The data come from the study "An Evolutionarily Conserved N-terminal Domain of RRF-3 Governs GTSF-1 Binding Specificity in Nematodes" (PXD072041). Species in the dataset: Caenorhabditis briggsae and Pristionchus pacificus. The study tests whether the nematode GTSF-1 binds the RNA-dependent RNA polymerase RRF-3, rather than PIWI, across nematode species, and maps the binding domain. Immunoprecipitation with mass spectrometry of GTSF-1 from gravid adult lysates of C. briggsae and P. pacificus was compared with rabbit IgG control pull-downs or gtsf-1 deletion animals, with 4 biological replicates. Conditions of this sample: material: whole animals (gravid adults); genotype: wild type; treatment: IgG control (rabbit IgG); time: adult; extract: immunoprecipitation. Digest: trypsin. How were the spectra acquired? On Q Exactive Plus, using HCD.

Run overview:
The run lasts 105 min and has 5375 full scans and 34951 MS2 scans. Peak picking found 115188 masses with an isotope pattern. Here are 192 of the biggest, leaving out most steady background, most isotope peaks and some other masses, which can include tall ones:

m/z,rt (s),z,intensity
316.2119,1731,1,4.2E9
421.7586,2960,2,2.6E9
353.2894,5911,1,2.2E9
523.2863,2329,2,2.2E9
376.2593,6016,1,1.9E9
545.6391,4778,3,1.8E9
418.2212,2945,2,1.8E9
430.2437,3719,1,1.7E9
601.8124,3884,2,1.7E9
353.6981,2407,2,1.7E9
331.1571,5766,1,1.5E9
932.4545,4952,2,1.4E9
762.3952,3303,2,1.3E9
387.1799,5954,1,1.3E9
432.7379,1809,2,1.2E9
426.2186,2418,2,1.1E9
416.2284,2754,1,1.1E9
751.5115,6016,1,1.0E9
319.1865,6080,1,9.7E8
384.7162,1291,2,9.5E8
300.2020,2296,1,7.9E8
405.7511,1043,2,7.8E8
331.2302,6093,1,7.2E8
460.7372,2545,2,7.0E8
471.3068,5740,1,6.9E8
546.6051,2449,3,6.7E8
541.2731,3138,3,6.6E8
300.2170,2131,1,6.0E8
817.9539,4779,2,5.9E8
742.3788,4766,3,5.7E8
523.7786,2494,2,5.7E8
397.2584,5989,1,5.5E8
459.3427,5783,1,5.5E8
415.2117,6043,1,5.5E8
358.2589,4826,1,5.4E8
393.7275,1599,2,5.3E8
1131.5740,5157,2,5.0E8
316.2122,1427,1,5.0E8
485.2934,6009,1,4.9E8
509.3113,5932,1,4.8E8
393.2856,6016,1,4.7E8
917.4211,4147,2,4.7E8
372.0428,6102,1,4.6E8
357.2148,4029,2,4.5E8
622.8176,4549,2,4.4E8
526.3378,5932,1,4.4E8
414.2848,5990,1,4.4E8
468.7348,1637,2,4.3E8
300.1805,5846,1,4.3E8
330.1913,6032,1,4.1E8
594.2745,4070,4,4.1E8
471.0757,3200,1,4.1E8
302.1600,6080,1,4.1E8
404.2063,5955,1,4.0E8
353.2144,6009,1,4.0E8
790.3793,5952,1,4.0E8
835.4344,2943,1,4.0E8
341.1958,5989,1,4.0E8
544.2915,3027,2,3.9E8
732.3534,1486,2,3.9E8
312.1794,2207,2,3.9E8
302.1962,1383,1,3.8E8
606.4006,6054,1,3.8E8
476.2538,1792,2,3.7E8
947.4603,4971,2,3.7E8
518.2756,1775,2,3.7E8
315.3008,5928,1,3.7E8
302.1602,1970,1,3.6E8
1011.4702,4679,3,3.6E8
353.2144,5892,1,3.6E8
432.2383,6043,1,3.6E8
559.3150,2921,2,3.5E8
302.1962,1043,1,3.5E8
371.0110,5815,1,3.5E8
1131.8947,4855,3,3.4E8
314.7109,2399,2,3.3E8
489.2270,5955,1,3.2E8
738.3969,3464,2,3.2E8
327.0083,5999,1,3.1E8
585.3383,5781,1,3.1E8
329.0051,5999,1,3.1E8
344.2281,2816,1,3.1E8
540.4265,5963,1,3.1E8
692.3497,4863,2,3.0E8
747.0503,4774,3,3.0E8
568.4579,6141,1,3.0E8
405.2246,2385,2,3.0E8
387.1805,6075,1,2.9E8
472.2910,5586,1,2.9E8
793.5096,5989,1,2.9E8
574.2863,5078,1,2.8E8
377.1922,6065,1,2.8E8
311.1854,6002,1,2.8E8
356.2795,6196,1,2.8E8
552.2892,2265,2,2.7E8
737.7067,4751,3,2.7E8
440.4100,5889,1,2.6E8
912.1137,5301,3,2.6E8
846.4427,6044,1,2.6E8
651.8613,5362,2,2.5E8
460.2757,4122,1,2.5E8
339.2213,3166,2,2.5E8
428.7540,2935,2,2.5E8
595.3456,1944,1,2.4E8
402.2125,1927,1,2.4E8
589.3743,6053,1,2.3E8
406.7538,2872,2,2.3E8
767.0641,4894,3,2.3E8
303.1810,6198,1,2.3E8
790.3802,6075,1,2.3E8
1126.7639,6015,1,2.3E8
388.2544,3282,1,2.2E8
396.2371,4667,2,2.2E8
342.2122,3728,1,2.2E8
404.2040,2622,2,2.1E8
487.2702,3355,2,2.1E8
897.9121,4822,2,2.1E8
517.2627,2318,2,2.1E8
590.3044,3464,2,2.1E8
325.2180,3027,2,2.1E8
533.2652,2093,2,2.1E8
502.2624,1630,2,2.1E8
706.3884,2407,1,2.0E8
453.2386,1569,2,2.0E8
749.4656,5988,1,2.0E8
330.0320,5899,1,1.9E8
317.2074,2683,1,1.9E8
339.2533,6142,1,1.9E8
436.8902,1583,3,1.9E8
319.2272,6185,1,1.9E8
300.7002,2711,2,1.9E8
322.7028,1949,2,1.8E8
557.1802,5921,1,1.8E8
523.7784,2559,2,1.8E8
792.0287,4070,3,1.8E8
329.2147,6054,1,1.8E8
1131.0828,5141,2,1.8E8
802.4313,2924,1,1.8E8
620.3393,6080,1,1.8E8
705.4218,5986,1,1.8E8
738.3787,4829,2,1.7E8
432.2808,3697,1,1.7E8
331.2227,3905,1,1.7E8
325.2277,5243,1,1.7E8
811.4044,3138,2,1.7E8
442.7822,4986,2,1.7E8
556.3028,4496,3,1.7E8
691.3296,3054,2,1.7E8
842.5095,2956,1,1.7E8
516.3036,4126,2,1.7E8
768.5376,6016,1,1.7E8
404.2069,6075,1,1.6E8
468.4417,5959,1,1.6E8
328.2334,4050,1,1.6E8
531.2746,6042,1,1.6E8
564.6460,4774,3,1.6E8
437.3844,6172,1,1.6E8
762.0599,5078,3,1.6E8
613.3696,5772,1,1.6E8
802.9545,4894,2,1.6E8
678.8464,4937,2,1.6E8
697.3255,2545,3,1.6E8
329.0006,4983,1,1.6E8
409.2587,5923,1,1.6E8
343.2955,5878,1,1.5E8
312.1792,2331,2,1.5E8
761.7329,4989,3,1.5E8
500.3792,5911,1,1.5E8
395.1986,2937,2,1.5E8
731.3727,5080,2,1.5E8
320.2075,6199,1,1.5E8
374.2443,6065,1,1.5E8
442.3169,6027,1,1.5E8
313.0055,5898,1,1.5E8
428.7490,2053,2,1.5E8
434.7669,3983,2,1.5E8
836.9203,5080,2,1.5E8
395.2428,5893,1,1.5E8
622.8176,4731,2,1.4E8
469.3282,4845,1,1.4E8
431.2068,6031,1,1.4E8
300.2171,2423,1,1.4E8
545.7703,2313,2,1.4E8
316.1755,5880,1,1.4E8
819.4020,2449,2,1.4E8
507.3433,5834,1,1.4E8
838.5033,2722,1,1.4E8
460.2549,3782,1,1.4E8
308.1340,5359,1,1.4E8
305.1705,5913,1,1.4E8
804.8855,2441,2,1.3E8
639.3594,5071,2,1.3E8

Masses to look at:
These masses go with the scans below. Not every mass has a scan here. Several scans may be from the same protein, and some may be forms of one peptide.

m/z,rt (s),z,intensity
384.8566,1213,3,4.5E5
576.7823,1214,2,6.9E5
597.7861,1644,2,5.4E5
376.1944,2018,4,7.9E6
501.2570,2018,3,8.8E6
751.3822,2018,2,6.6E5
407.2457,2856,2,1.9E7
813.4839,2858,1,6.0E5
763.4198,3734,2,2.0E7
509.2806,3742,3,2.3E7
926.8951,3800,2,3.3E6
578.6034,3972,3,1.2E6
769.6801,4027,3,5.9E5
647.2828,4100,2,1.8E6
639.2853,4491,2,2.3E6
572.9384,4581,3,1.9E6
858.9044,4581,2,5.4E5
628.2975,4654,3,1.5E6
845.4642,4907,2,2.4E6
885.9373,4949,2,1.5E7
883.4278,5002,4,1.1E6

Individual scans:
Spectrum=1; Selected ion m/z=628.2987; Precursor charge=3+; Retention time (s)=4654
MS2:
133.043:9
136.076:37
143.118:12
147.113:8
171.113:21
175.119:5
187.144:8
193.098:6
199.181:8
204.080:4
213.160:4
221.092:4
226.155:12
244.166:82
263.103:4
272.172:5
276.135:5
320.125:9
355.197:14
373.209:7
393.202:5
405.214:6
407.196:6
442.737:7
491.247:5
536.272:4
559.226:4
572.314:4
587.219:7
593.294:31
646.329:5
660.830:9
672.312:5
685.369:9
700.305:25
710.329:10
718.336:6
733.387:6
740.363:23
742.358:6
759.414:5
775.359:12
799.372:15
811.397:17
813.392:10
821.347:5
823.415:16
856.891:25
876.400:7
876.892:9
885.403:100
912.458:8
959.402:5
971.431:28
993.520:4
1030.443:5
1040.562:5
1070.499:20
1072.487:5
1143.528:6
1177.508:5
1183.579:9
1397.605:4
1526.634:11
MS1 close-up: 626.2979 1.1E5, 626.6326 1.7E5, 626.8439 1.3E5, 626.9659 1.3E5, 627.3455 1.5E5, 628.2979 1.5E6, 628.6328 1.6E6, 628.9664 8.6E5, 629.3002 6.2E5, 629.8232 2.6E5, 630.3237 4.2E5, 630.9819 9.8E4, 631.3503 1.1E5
Peak annotations: 885.403 = y15++, 244.166 = y2, 136.076 = imm Y, 593.294 = y5, 971.431 = y8, 856.891 = y14++, 700.305 = b6, 740.363 = y6, 171.113 = b2, 1070.499 = y9, 811.397 = y7, 355.197 = y3-H2O, 143.118 = a2, 226.155 = y2-H2O, 775.359 = y13++, 813.392 = b7, 1183.579 = y10, 660.830 = y11++, 133.043 = imm C(cam), 876.892 = y15-NH3++, 147.113 = y1, 912.458 = b8, 373.209 = y3, 876.400 = y15-H2O++, 193.098 = GY-CO internal, 718.336 = y12++, 1143.528 = b10, 407.196 = b7++, 672.312 = a6, 1072.487 = b9, 276.135 = AFG internal, 221.092 = GY internal, 536.272 = y4, 213.160 = LV internal
Ranked matches:
- IGYNDHLVC[Carbamidomethyl]AFGYEPK (confidence 99%)
Protein: Uncharacterized protein (WBGene00112493, A0A2A6CCT5, Pristionchus pacificus)

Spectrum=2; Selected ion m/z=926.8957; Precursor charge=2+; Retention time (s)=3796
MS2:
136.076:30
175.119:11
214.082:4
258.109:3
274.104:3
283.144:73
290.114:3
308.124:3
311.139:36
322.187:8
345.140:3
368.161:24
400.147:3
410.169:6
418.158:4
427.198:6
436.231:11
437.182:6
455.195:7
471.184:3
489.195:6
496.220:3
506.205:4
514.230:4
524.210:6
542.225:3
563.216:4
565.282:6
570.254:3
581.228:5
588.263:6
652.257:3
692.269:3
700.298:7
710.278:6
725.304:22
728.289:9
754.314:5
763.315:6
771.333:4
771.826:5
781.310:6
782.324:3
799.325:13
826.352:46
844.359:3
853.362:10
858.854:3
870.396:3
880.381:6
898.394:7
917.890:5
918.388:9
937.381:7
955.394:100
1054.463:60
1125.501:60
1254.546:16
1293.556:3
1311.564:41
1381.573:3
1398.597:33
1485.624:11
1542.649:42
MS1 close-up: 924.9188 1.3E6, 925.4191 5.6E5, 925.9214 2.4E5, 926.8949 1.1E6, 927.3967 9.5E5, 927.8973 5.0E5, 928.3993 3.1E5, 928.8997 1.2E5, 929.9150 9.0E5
Peak annotations: 955.394 = y7, 283.144 = a2, 1054.463 = y8, 1125.501 = y9, 826.352 = y6, 1542.649 = y14, 1311.564 = y11, 311.139 = b2, 1398.597 = y12, 136.076 = imm Y, 368.161 = b3, 725.304 = y5, 1254.546 = y10, 799.325 = b8, 436.231 = y3, 1485.624 = y13, 175.119 = y1, 853.362 = y15++, 918.388 = parent-NH3++, 728.289 = b7, 322.187 = y2, 898.394 = b9, 455.195 = b4, 937.381 = y7-H2O, 700.298 = a7, 710.278 = b7-H2O, 763.315 = y14-NH3++, 781.310 = b8-H2O, 437.182 = b4-H2O, 524.210 = b5-H2O, 880.381 = b9-H2O, 427.198 = a4, 771.826 = y14++, 917.890 = parent-H2O++, 771.333 = a8, 514.230 = a5, 274.104 = SGE internal, 308.124 = YGS internal, 870.396 = a9, 290.114 = YGS-H2O internal, 542.225 = b5, 258.109 = GEA internal, 1293.556 = y11-H2O, 844.359 = y15-H2O++, 345.140 = SGEA internal, 1381.573 = y12-NH3
Ranked matches:
- FYGSSGEAVETC[Carbamidomethyl]ENFR (confidence 99%)
Protein: Uncharacterized protein (WBGene00112493, A0A2A6CCT5, Pristionchus pacificus)

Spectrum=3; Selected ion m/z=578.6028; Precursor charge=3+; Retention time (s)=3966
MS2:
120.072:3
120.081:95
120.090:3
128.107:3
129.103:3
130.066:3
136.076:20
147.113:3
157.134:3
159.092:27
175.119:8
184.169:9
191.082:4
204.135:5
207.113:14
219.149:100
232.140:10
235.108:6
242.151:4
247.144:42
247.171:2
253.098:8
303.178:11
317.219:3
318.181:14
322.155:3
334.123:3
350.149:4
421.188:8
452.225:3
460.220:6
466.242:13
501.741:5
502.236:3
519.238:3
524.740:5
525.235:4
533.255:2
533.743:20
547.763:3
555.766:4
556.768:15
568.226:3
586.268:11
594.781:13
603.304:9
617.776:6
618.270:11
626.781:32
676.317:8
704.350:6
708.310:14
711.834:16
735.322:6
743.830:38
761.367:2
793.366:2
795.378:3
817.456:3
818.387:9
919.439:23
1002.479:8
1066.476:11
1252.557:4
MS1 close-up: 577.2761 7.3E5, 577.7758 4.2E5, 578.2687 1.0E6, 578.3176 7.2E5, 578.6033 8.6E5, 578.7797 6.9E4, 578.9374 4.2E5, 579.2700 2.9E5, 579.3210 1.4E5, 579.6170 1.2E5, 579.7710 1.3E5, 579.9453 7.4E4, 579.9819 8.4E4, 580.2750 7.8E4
Peak annotations: 219.149 = a2, 120.081 = imm F, 247.144 = b2, 743.830 = y12++, 626.781 = y10++, 159.092 = imm W, 919.439 = y8, 533.743 = y9++, 136.076 = imm Y, 711.834 = y12-CH4SO++, 708.310 = y11++, 207.113 = AY-CO internal, 318.181 = b3, 466.242 = y4, 594.781 = y10-CH4SO++, 618.270 = y10-NH3++, 586.268 = y5-NH3, 303.178 = y3, 1066.476 = y9, 232.140 = y2, 818.387 = y7, 603.304 = y5, 1002.479 = y9-CH4SO, 421.188 = AYW internal, 175.119 = y1, 676.317 = y11-CH4SO++, 704.350 = y6, 735.322 = y12-NH3++, 460.220 = y8++, 235.108 = AY internal, 617.776 = y10-H2O++, 524.740 = y9-H2O++, 501.741 = y9-CH4SO++, 1252.557 = y10, 350.149 = YW internal, 322.155 = YW-CO internal, 568.226 = AYWM[Oxidation] internal, 334.123 = WM[Oxidation] internal, 793.366 = y13++, 761.367 = y13-CH4SO++
Ranked matches:
- FVAYWM[Oxidation]TNTHYAGR via the M+1 peak (confidence 99%)
Protein: Uncharacterized protein (WBGene00112493, A0A2A6CCT5, Pristionchus pacificus)

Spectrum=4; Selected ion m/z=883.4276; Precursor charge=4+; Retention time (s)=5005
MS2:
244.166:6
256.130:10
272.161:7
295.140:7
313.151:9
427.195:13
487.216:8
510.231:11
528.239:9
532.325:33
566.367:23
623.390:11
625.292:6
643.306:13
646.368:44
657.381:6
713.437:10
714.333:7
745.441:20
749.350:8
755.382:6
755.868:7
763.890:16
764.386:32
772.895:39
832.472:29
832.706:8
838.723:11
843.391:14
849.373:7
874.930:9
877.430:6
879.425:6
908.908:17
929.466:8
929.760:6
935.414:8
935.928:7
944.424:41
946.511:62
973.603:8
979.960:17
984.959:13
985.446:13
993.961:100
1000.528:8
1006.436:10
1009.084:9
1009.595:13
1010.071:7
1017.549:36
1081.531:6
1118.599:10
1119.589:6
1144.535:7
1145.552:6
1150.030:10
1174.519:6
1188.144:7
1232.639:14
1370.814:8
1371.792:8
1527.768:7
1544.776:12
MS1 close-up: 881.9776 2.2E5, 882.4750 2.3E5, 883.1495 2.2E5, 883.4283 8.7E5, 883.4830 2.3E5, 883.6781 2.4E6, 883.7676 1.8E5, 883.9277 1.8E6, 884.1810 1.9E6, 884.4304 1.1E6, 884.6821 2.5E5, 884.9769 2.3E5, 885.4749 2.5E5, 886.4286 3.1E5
Peak annotations: 993.961 = b18++, 946.511 = y8, 646.368 = y5, 944.424 = b17++, 772.895 = y14++, 1017.549 = y9, 532.325 = y4, 764.386 = y14-NH3++, 832.472 = y7, 745.441 = y6, 908.908 = b16++, 763.890 = y14-H2O++, 1232.639 = y11, 843.391 = b8, 984.959 = b18-H2O++, 427.195 = PSQN internal, 643.306 = b6, 985.446 = b18-NH3++, 1544.776 = y14, 838.723 = b23+++, 1150.030 = b21++, 1118.599 = y10, 528.239 = PSQNT internal, 313.151 = b6-H2O++, 487.216 = b4, 749.350 = b13++, 935.414 = b17-H2O++, 1000.528 = y9-NH3, 1527.768 = y14-NH3, 625.292 = b11++
Ranked matches:
- KNEDGVAEYKDFTFGDAVPSQNTANSVNPFLR (confidence 99%)
Protein: Uncharacterized protein (WBGene00112493, A0A2A6CCT5, Pristionchus pacificus)

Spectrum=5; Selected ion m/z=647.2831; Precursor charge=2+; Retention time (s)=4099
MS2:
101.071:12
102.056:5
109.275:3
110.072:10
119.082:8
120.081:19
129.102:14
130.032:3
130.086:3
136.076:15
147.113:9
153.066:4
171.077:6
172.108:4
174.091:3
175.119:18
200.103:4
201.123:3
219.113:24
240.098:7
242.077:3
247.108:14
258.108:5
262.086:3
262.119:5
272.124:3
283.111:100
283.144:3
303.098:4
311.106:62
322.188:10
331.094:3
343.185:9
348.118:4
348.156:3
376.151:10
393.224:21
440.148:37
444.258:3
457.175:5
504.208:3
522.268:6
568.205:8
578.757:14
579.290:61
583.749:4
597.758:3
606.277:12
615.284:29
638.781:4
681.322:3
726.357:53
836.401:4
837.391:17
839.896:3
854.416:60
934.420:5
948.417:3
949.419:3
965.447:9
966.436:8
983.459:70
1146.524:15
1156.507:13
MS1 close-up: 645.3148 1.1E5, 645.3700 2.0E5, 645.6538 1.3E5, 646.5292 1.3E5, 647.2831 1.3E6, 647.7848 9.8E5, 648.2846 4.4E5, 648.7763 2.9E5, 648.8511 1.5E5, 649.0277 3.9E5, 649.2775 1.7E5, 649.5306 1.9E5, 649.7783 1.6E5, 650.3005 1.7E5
Peak annotations: 283.111 = a2, 983.459 = y8, 311.106 = b2, 579.290 = y5, 854.416 = y7, 726.357 = y6, 440.148 = b3, 615.284 = parent-CH4SO++, 219.113 = AF internal, 393.224 = y3, 120.081 = imm F, 175.119 = y1, 837.391 = y7-NH3, 1146.524 = y9, 136.076 = imm Y, 247.108 = b2-CH4SO, 101.071 = imm Q, 322.188 = y2, 376.151 = b3-CH4SO, 965.447 = y8-H2O, 568.205 = b4, 966.436 = y8-NH3, 240.098 = EQ-H2O internal, 522.268 = y4, 258.108 = EQ internal, 102.056 = imm E, 836.401 = y7-H2O, 348.156 = EAF internal, 504.208 = b4-CH4SO
Ranked matches:
- M[Oxidation]YEQFGEAFR (confidence 99%)
Protein: Uncharacterized protein (WBGene00112493, A0A2A6CCT5, Pristionchus pacificus)

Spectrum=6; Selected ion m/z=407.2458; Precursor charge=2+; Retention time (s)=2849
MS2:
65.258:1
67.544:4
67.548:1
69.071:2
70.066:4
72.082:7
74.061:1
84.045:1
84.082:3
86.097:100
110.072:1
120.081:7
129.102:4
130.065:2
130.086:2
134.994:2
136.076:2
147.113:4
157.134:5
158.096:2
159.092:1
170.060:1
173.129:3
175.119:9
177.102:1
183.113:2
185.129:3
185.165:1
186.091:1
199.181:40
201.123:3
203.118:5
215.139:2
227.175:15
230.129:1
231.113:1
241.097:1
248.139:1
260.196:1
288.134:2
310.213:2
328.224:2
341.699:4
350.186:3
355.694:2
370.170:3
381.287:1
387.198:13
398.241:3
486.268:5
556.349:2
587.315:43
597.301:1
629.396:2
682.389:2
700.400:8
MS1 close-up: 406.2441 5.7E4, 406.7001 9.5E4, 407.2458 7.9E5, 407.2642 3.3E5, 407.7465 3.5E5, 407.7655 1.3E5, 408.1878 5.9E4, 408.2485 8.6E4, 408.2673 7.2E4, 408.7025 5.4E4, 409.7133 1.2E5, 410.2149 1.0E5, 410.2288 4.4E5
Peak annotations: 86.097 = imm L/I, 587.315 = y5, 199.181 = a2, 227.175 = b2, 387.198 = y3, 175.119 = y1, 700.400 = y6, 72.082 = imm V, 486.268 = y4, 70.066 = imm P, 341.699 = y6-H2O++, 398.241 = parent-H2O++, 370.170 = y3-NH3, 173.129 = TV-CO internal, 201.123 = TV internal, 682.389 = y6-H2O, 310.213 = b3-H2O, 328.224 = b3, 215.139 = LT internal, 183.113 = TV-H2O internal, 74.061 = imm T
Ranked matches:
- ILTVPDR (confidence 98%)
Protein: Uncharacterized protein (WBGene00112493, A0A2A6CCT5, Pristionchus pacificus)

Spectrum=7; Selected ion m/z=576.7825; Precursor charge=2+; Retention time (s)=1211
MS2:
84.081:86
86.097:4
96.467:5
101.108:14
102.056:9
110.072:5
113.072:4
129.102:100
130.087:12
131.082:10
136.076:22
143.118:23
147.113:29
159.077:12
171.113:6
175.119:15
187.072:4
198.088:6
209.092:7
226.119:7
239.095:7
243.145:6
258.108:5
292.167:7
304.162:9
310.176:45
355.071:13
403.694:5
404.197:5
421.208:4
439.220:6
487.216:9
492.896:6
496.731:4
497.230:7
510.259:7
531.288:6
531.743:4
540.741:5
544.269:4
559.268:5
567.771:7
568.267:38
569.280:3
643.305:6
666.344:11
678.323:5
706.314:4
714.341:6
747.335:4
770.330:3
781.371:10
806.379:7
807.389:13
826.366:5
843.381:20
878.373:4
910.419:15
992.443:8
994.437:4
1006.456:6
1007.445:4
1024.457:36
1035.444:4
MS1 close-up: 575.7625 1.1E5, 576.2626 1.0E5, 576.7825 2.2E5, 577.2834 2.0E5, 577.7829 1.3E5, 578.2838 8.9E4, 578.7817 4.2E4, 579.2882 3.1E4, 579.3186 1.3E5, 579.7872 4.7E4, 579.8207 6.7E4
Against scan 4, the neutral mass is about 2378.13 Da lighter. The peaks in common include scan 4's b4, b6 and b8.
Peak annotations: 129.102 = y1-H2O, 84.081 = imm K-NH3, 310.176 = y2, 568.267 = parent-NH3++, 1024.457 = y9, 147.113 = y1, 143.118 = VA-CO internal, 136.076 = imm Y, 843.381 = b8, 910.419 = y8, 101.108 = a1, 130.087 = y1-NH3, 666.344 = y6, 781.371 = y7, 487.216 = b4, 102.056 = imm E, 567.771 = parent-H2O++, 226.119 = b2-NH3, 292.167 = y2-H2O, 510.259 = y4, 643.305 = b6, 243.145 = b2, 171.113 = VA internal, 439.220 = y3, 714.341 = b7, 1006.456 = b9, 826.366 = b8-NH3, 421.208 = y3-H2O, 1007.445 = y9-NH3
Ranked matches:
- KNEDGVAEYK (confidence 99%)
Protein: Uncharacterized protein (WBGene00112493, A0A2A6CCT5, Pristionchus pacificus)

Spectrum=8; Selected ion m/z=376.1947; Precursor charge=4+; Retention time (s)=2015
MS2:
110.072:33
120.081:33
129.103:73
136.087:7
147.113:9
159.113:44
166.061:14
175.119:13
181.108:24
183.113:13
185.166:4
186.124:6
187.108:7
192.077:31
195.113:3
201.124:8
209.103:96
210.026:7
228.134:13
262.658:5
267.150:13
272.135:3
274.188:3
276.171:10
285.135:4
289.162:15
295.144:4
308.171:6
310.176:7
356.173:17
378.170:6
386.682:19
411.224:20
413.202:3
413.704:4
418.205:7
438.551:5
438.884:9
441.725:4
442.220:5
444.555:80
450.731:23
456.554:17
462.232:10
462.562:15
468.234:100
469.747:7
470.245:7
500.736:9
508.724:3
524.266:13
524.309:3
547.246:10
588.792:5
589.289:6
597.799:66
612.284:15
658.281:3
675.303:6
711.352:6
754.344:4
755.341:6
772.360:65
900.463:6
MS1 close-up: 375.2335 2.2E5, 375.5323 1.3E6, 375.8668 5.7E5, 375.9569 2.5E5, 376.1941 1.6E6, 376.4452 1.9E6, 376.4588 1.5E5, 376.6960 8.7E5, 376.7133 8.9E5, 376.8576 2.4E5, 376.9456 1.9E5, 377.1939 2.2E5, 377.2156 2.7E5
Peak annotations: 468.234 = y11+++, 209.103 = AH internal, 444.555 = y10+++, 597.799 = y9++, 772.360 = y6, 110.072 = imm H, 120.081 = imm F, 181.108 = AH-CO internal, 450.731 = y7++, 386.682 = y6++, 356.173 = AHF internal, 289.162 = y2, 267.150 = FF-CO internal, 175.119 = y1, 524.266 = y8++, 276.171 = FK internal, 547.246 = y4, 418.205 = y3, 470.245 = b8-NH3++ isotope, 469.747 = b8-NH3++, 589.289 = y9-NH3++, 675.303 = y5, 308.171 = b3, 378.170 = y6-NH3++, 588.792 = y9-H2O++, 442.220 = y7-NH3++, 295.144 = FF internal, 285.135 = HF internal, 441.725 = y7-H2O++, 754.344 = y6-H2O, 272.135 = y2-NH3, 658.281 = y5-NH3
Ranked matches:
- VAHFFKPQEENR (confidence 99%)
Protein: Uncharacterized protein (WBGene00112493, A0A2A6CCT5, Pristionchus pacificus)

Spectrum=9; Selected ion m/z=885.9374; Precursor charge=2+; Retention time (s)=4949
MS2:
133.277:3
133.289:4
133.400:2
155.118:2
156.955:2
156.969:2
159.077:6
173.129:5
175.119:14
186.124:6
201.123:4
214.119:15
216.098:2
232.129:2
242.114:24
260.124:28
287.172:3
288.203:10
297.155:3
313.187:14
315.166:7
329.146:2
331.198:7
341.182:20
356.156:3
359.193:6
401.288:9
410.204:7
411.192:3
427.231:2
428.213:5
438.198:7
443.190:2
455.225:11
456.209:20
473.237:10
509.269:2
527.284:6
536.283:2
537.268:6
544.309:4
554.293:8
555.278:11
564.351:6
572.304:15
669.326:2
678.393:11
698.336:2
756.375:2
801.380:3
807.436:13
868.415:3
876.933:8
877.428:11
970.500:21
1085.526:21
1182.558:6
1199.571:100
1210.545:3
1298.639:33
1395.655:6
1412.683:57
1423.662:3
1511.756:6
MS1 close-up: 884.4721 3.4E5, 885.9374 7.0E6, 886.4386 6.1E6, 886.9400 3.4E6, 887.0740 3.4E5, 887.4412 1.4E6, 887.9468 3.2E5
Peak annotations: 1199.571 = y9, 1412.683 = y11, 1298.639 = y10, 260.124 = b3, 242.114 = b3-H2O, 1085.526 = y8, 970.500 = y7, 341.182 = b4-H2O, 456.209 = b5-NH3, 214.119 = VN internal, 572.304 = b6, 175.119 = y1, 313.187 = VNV internal, 807.436 = y6, 455.225 = b5-H2O, 678.393 = y5, 877.428 = parent-NH3++, 555.278 = b6-NH3, 473.237 = b5, 288.203 = y2, 401.288 = y3, 876.933 = parent-H2O++, 554.293 = b6-H2O, 331.198 = a4, 315.166 = TVN internal, 186.124 = VN-CO internal, 1511.756 = y12, 359.193 = b4, 159.077 = b2, 1395.655 = y11-NH3, 564.351 = y4, 173.129 = TV-CO internal, 201.123 = TV internal, 544.309 = a6, 297.155 = TVN-H2O internal, 801.380 = b8, 756.375 = y12++, 427.231 = VNVN internal, 232.129 = a3, 443.190 = NVND internal, 669.326 = b7-NH3, 698.336 = y11-NH3++, 329.146 = VND internal
Ranked matches:
- TGTVNVNDYENYLLR (confidence 99%)
Protein: Uncharacterized protein (WBGene00112493, A0A2A6CCT5, Pristionchus pacificus)

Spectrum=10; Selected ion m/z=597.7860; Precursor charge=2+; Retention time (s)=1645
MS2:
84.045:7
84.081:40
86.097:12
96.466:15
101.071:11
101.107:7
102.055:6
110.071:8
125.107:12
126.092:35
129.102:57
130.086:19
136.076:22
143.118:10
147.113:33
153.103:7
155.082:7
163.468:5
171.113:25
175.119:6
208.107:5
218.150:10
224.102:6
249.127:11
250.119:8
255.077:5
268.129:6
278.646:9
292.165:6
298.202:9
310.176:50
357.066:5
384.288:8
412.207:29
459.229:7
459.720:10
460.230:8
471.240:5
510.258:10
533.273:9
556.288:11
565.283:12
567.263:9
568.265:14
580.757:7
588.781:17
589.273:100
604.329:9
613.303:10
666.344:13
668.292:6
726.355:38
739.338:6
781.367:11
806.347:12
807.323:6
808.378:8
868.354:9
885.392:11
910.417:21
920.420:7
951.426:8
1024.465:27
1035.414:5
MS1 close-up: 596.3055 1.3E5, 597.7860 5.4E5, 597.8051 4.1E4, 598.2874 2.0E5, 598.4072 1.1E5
Compared with scan 7, the neutral mass is about 42.01 Da heavier. Recurring here: scan 7's y1, y2, y4, y6, y7, y8 and y9. Moved by the same mass: scan 7's b8 to 885.392.
Peak annotations: 589.273 = parent-NH3++, 129.102 = y1-H2O, 310.176 = y2, 84.081 = imm K-NH3, 147.113 = y1, 1024.465 = y9, 171.113 = b1, 136.076 = imm Y, 910.417 = y8, 130.086 = y1-NH3, 588.781 = parent-H2O++, 666.344 = y6, 885.392 = b8, 781.367 = y7, 510.258 = y4, 143.118 = a1, 84.045 = imm E-H2O, 101.107 = imm K, 668.292 = b6-NH3, 292.165 = y2-H2O, 268.129 = b2-NH3, 102.055 = imm E
Ranked matches:
- [Acetyl]-KNEDGVAEYK (confidence 90%)
Protein: Uncharacterized protein (WBGene00112493, A0A2A6CCT5, Pristionchus pacificus)

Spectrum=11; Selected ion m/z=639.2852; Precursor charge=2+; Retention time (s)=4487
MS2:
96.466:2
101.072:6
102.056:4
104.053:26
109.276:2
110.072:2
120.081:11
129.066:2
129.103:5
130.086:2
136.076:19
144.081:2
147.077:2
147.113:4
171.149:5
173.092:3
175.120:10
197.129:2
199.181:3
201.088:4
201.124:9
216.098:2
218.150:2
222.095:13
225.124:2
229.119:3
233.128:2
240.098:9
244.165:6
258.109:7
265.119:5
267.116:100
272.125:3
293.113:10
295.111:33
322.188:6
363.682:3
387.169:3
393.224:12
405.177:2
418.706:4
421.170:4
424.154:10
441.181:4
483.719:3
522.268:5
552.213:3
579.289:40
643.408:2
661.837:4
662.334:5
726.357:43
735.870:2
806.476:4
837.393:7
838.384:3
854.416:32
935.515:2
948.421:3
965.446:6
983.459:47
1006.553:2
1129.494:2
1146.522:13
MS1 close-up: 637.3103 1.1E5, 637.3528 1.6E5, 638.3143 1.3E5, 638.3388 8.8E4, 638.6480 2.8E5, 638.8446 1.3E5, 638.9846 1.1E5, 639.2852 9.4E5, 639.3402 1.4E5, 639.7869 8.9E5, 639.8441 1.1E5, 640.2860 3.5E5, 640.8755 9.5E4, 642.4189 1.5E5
Compared with scan 5, this peptide measures about 16.00 Da lighter. The peaks in common include scan 5's y2, y3, y4, y5, y6, y7, y8 and y9. Moved by the same mass: that scan's b2 to 295.111, b3 to 424.154, b4 to 552.213.
Peak annotations: 267.116 = a2, 983.459 = y8, 726.357 = y6, 579.289 = y5, 295.111 = b2, 854.416 = y7, 104.053 = imm M, 136.076 = imm Y, 1146.522 = y9, 393.224 = y3, 120.081 = imm F, 424.154 = b3, 293.113 = YE internal, 175.120 = y1, 240.098 = EQ-H2O internal, 258.109 = EQ internal, 837.393 = y7-NH3, 101.072 = imm Q, 322.188 = y2, 965.446 = y8-H2O, 522.268 = y4, 265.119 = YE-CO internal, 102.056 = imm E, 421.170 = YEQ internal, 418.706 = y7-H2O++, 201.088 = EA internal, 552.213 = b4, 363.682 = y6++, 483.719 = y8-NH3++, 173.092 = EA-CO internal, 387.169 = EQF-H2O internal, 405.177 = EQF internal, 1129.494 = y9-NH3
Ranked matches:
- MYEQFGEAFR (confidence 99%)
Protein: Uncharacterized protein (WBGene00112493, A0A2A6CCT5, Pristionchus pacificus)

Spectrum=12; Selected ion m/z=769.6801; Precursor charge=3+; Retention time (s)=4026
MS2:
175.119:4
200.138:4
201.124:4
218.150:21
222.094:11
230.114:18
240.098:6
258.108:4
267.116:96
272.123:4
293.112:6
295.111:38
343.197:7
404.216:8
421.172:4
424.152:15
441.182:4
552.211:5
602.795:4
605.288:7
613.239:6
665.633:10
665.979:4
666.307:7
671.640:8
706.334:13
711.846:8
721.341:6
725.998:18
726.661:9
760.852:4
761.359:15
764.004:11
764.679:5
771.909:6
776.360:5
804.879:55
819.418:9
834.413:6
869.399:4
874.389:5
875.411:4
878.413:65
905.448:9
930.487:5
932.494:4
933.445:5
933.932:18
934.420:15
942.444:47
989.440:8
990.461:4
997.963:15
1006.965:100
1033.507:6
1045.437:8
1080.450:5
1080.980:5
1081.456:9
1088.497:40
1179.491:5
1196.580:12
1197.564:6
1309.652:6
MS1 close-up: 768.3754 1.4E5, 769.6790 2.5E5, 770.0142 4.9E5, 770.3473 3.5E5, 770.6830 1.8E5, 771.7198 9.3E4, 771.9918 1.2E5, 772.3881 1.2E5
Relative to scan 11, the neutral mass is about 1029.46 Da heavier. The peaks in common include that scan's b2, b3 and b4. Moved by the same mass, divided by the ion's charge: scan 11's y6++ to 878.413 (y15++ here).
Peak annotations: 1006.965 = y17++, 267.116 = a2, 878.413 = y15++, 804.879 = y14++, 942.444 = y16++, 1088.497 = y18++, 295.111 = b2, 218.150 = y2, 725.998 = y18+++, 933.932 = y16-NH3++, 230.114 = EQ-CO internal, 424.152 = b3, 997.963 = y17-H2O++, 764.004 = parent-NH3+++, 1045.437 = b17++, 711.846 = y12++, 404.216 = y4, 671.640 = y17+++, 293.112 = YE internal, 240.098 = EQ-H2O internal, 776.360 = y13++, 933.445 = y16-H2O++, 552.211 = b4, 869.399 = y15-H2O++, 421.172 = YEQ internal, 258.108 = EQ internal, 200.138 = y2-H2O, 201.124 = y2-NH3, 602.795 = y10++
Ranked matches:
- MYEQFGEAFRKEEEEGEAK (confidence 99%)
Protein: Uncharacterized protein (WBGene00112493, A0A2A6CCT5, Pristionchus pacificus)

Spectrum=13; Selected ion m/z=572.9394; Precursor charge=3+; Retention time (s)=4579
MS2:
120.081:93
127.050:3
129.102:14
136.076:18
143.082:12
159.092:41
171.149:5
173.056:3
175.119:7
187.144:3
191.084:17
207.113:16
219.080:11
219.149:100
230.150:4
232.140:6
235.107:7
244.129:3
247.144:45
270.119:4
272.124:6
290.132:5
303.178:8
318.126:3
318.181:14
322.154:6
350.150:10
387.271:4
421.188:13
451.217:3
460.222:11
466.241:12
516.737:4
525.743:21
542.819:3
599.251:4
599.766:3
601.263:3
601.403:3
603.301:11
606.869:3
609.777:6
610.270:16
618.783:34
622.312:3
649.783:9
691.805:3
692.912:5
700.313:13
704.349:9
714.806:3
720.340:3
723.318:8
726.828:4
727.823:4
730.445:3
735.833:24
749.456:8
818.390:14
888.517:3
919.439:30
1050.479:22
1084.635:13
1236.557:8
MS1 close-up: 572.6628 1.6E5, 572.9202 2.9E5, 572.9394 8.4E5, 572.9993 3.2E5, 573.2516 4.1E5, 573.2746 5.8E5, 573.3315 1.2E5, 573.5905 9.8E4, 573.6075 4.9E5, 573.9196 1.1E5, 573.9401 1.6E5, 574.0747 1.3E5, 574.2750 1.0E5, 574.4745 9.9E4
Peak annotations: 219.149 = a2, 120.081 = imm F, 247.144 = b2, 159.092 = imm W, 618.783 = y10++, 919.439 = y8, 735.833 = y12++, 1050.479 = y9, 525.743 = y9++, 136.076 = imm Y, 207.113 = AY-CO internal, 610.270 = y10-NH3++, 318.181 = b3, 818.390 = y7, 421.188 = AYW internal, 700.313 = y11++, 466.241 = y4, 460.222 = y8++, 603.301 = y5, 350.150 = YW internal, 704.349 = y6, 303.178 = y3, 1236.557 = y10, 175.119 = y1, 235.107 = AY internal, 322.154 = YW-CO internal, 609.777 = y10-H2O++, 232.140 = y2, 290.132 = WM-CO internal, 516.737 = y9-H2O++, 726.828 = y12-H2O++, 691.805 = y11-NH3++, 451.217 = y8-H2O++, 318.126 = WM internal
Ranked matches:
- FVAYWMTNTHYAGR (confidence 99%)
Protein: Uncharacterized protein (WBGene00112493, A0A2A6CCT5, Pristionchus pacificus)

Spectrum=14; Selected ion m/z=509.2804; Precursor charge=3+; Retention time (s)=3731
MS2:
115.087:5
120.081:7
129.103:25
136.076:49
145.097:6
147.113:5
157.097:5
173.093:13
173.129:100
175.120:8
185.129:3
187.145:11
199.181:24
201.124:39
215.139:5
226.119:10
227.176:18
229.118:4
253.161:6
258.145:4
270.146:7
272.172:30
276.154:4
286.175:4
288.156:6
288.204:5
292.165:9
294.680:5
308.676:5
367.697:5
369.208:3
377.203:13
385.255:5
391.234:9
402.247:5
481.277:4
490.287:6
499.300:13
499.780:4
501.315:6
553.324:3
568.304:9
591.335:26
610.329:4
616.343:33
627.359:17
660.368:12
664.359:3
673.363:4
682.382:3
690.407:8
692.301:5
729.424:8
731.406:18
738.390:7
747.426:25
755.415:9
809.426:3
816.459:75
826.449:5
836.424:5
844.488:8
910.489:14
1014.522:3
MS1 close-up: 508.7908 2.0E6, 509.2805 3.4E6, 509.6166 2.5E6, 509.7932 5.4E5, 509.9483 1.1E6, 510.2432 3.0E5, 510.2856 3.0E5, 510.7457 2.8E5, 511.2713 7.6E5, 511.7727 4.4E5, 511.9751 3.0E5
Peak annotations: 272.172 = y2, 199.181 = a2, 227.176 = b2, 627.359 = y5, 499.300 = y4, 755.415 = y6, 175.120 = y1, 738.390 = y6-NH3, 826.449 = y7, 385.255 = y3, 610.329 = y5-NH3, 1014.522 = y9, 809.426 = y7-NH3, 682.382 = b7-H2O
Ranked matches:
- LLVGESTAQQNIPR (confidence 90%)
Protein: Uncharacterized protein (WBGene00112493, A0A2A6CCT5, Pristionchus pacificus)

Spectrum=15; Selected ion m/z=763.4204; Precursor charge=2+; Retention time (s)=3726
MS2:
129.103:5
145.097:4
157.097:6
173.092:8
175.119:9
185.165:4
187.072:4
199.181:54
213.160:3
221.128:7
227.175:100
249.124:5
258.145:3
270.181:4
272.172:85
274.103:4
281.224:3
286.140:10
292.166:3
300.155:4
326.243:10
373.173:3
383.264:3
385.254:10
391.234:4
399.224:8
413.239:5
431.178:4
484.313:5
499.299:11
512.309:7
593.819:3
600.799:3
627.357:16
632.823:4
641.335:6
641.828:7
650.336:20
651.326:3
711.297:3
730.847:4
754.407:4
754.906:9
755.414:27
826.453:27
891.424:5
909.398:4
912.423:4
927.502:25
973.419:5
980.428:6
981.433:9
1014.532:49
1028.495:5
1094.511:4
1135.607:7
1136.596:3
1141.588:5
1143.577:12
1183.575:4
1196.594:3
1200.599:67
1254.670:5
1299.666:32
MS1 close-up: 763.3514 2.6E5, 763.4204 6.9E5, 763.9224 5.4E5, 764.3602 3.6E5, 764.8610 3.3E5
The same neutral mass as scan 14, in a different charge state and at about the same time. Recurring here: that scan's y1, y2, y3, y4, y5, y6, y7 and y9.
Peak annotations: 227.175 = b2, 272.172 = y2, 1200.599 = y11, 199.181 = a2, 1014.532 = y9, 1299.666 = y12, 826.453 = y7, 755.414 = y6, 927.502 = y8, 650.336 = y12++, 627.357 = y5, 1143.577 = y10, 499.299 = y4, 326.243 = b3, 286.140 = VGE internal, 385.254 = y3, 754.906 = parent-NH3++, 175.119 = y1, 173.092 = TA internal, 399.224 = LVGE internal, 641.828 = y12-NH3++, 512.309 = b5, 641.335 = y12-H2O++, 157.097 = VG internal, 1254.670 = b12, 484.313 = a5, 1141.588 = b11, 129.103 = VG-CO internal, 270.181 = LVG internal, 1183.575 = y11-NH3, 185.165 = LV-CO internal, 145.097 = TA-CO internal, 274.103 = GES internal, 187.072 = GE internal, 373.173 = VGES internal, 213.160 = LV internal, 383.264 = b4, 600.799 = y11++
Ranked matches:
- LLVGESTAQQNIPR (confidence 99%)
Protein: Uncharacterized protein (WBGene00112493, A0A2A6CCT5, Pristionchus pacificus)

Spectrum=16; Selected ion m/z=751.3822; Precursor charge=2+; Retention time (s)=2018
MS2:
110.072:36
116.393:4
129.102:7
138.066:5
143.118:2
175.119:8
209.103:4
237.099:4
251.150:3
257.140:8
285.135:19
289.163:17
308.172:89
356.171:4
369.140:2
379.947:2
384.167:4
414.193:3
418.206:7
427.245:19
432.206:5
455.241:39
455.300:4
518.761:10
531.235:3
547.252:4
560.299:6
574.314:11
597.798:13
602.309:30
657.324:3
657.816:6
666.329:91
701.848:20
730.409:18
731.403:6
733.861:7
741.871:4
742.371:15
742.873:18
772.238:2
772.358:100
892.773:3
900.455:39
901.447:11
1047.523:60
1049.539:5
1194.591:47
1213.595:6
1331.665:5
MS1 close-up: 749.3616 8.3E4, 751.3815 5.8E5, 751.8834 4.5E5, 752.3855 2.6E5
The same neutral mass as scan 8, in a different charge state and at about the same time. Shared peaks include that scan's b3, y1, y2, y3, y4, y6 and y9++.
Peak annotations: 772.358 = y6, 666.329 = y10++, 308.172 = b3, 1047.523 = y8, 1194.591 = y9, 455.241 = b4, 900.455 = y7, 110.072 = imm H, 602.309 = b5, 701.848 = y11++, 427.245 = a4, 285.135 = HF internal, 730.409 = b6, 742.873 = parent-NH3++, 289.163 = y2, 742.371 = parent-H2O++, 597.798 = y9++, 574.314 = a5, 257.140 = HF-CO internal, 175.119 = y1, 418.206 = y3, 1213.595 = b10, 560.299 = HFFK internal, 657.816 = y10-NH3++, 432.206 = HFF internal, 356.171 = AHF internal, 209.103 = AH internal, 547.252 = y4, 657.324 = y10-H2O++, 143.118 = a2
Ranked matches:
- VAHFFKPQEENR (confidence 99%)
Protein: Uncharacterized protein (WBGene00112493, A0A2A6CCT5, Pristionchus pacificus)

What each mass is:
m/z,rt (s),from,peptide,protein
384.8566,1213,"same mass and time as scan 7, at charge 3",KNEDGVAEYK,Uncharacterized protein (A0A2A6CCT5)
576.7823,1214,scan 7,KNEDGVAEYK,Uncharacterized protein (A0A2A6CCT5)
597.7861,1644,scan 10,[Acetyl]-KNEDGVAEYK,Uncharacterized protein (A0A2A6CCT5)
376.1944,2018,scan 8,VAHFFKPQEENR,Uncharacterized protein (A0A2A6CCT5)
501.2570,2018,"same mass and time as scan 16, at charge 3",VAHFFKPQEENR,Uncharacterized protein (A0A2A6CCT5)
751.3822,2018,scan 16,VAHFFKPQEENR,Uncharacterized protein (A0A2A6CCT5)
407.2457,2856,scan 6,ILTVPDR,Uncharacterized protein (A0A2A6CCT5)
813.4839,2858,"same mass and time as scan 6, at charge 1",ILTVPDR,Uncharacterized protein (A0A2A6CCT5)
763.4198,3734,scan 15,LLVGESTAQQNIPR,Uncharacterized protein (A0A2A6CCT5)
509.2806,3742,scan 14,LLVGESTAQQNIPR,Uncharacterized protein (A0A2A6CCT5)
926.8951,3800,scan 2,FYGSSGEAVETC[Carbamidomethyl]ENFR,Uncharacterized protein (A0A2A6CCT5)
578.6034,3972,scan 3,FVAYWM[Oxidation]TNTHYAGR via the M+1 peak,Uncharacterized protein (A0A2A6CCT5)
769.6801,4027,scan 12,MYEQFGEAFRKEEEEGEAK,Uncharacterized protein (A0A2A6CCT5)
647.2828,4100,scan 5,M[Oxidation]YEQFGEAFR,Uncharacterized protein (A0A2A6CCT5)
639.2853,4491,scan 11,MYEQFGEAFR,Uncharacterized protein (A0A2A6CCT5)
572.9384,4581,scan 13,FVAYWMTNTHYAGR,Uncharacterized protein (A0A2A6CCT5)
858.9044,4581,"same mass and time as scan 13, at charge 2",FVAYWMTNTHYAGR,Uncharacterized protein (A0A2A6CCT5)
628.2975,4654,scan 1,IGYNDHLVC[Carbamidomethyl]AFGYEPK,Uncharacterized protein (A0A2A6CCT5)
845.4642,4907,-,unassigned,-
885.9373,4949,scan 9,TGTVNVNDYENYLLR,Uncharacterized protein (A0A2A6CCT5)
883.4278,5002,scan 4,KNEDGVAEYKDFTFGDAVPSQNTANSVNPFLR,Uncharacterized protein (A0A2A6CCT5)

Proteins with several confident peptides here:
- Scans 1, 2, 3, 4, 5, 6, 7, 8, 9, 10, 11, 12, 13, 14, 15 and 16: 11 peptides of Uncharacterized protein (WBGene00112493, A0A2A6CCT5, Pristionchus pacificus). These scans cover residues 153-197, 202-224 and 252-328 of its 494 residues.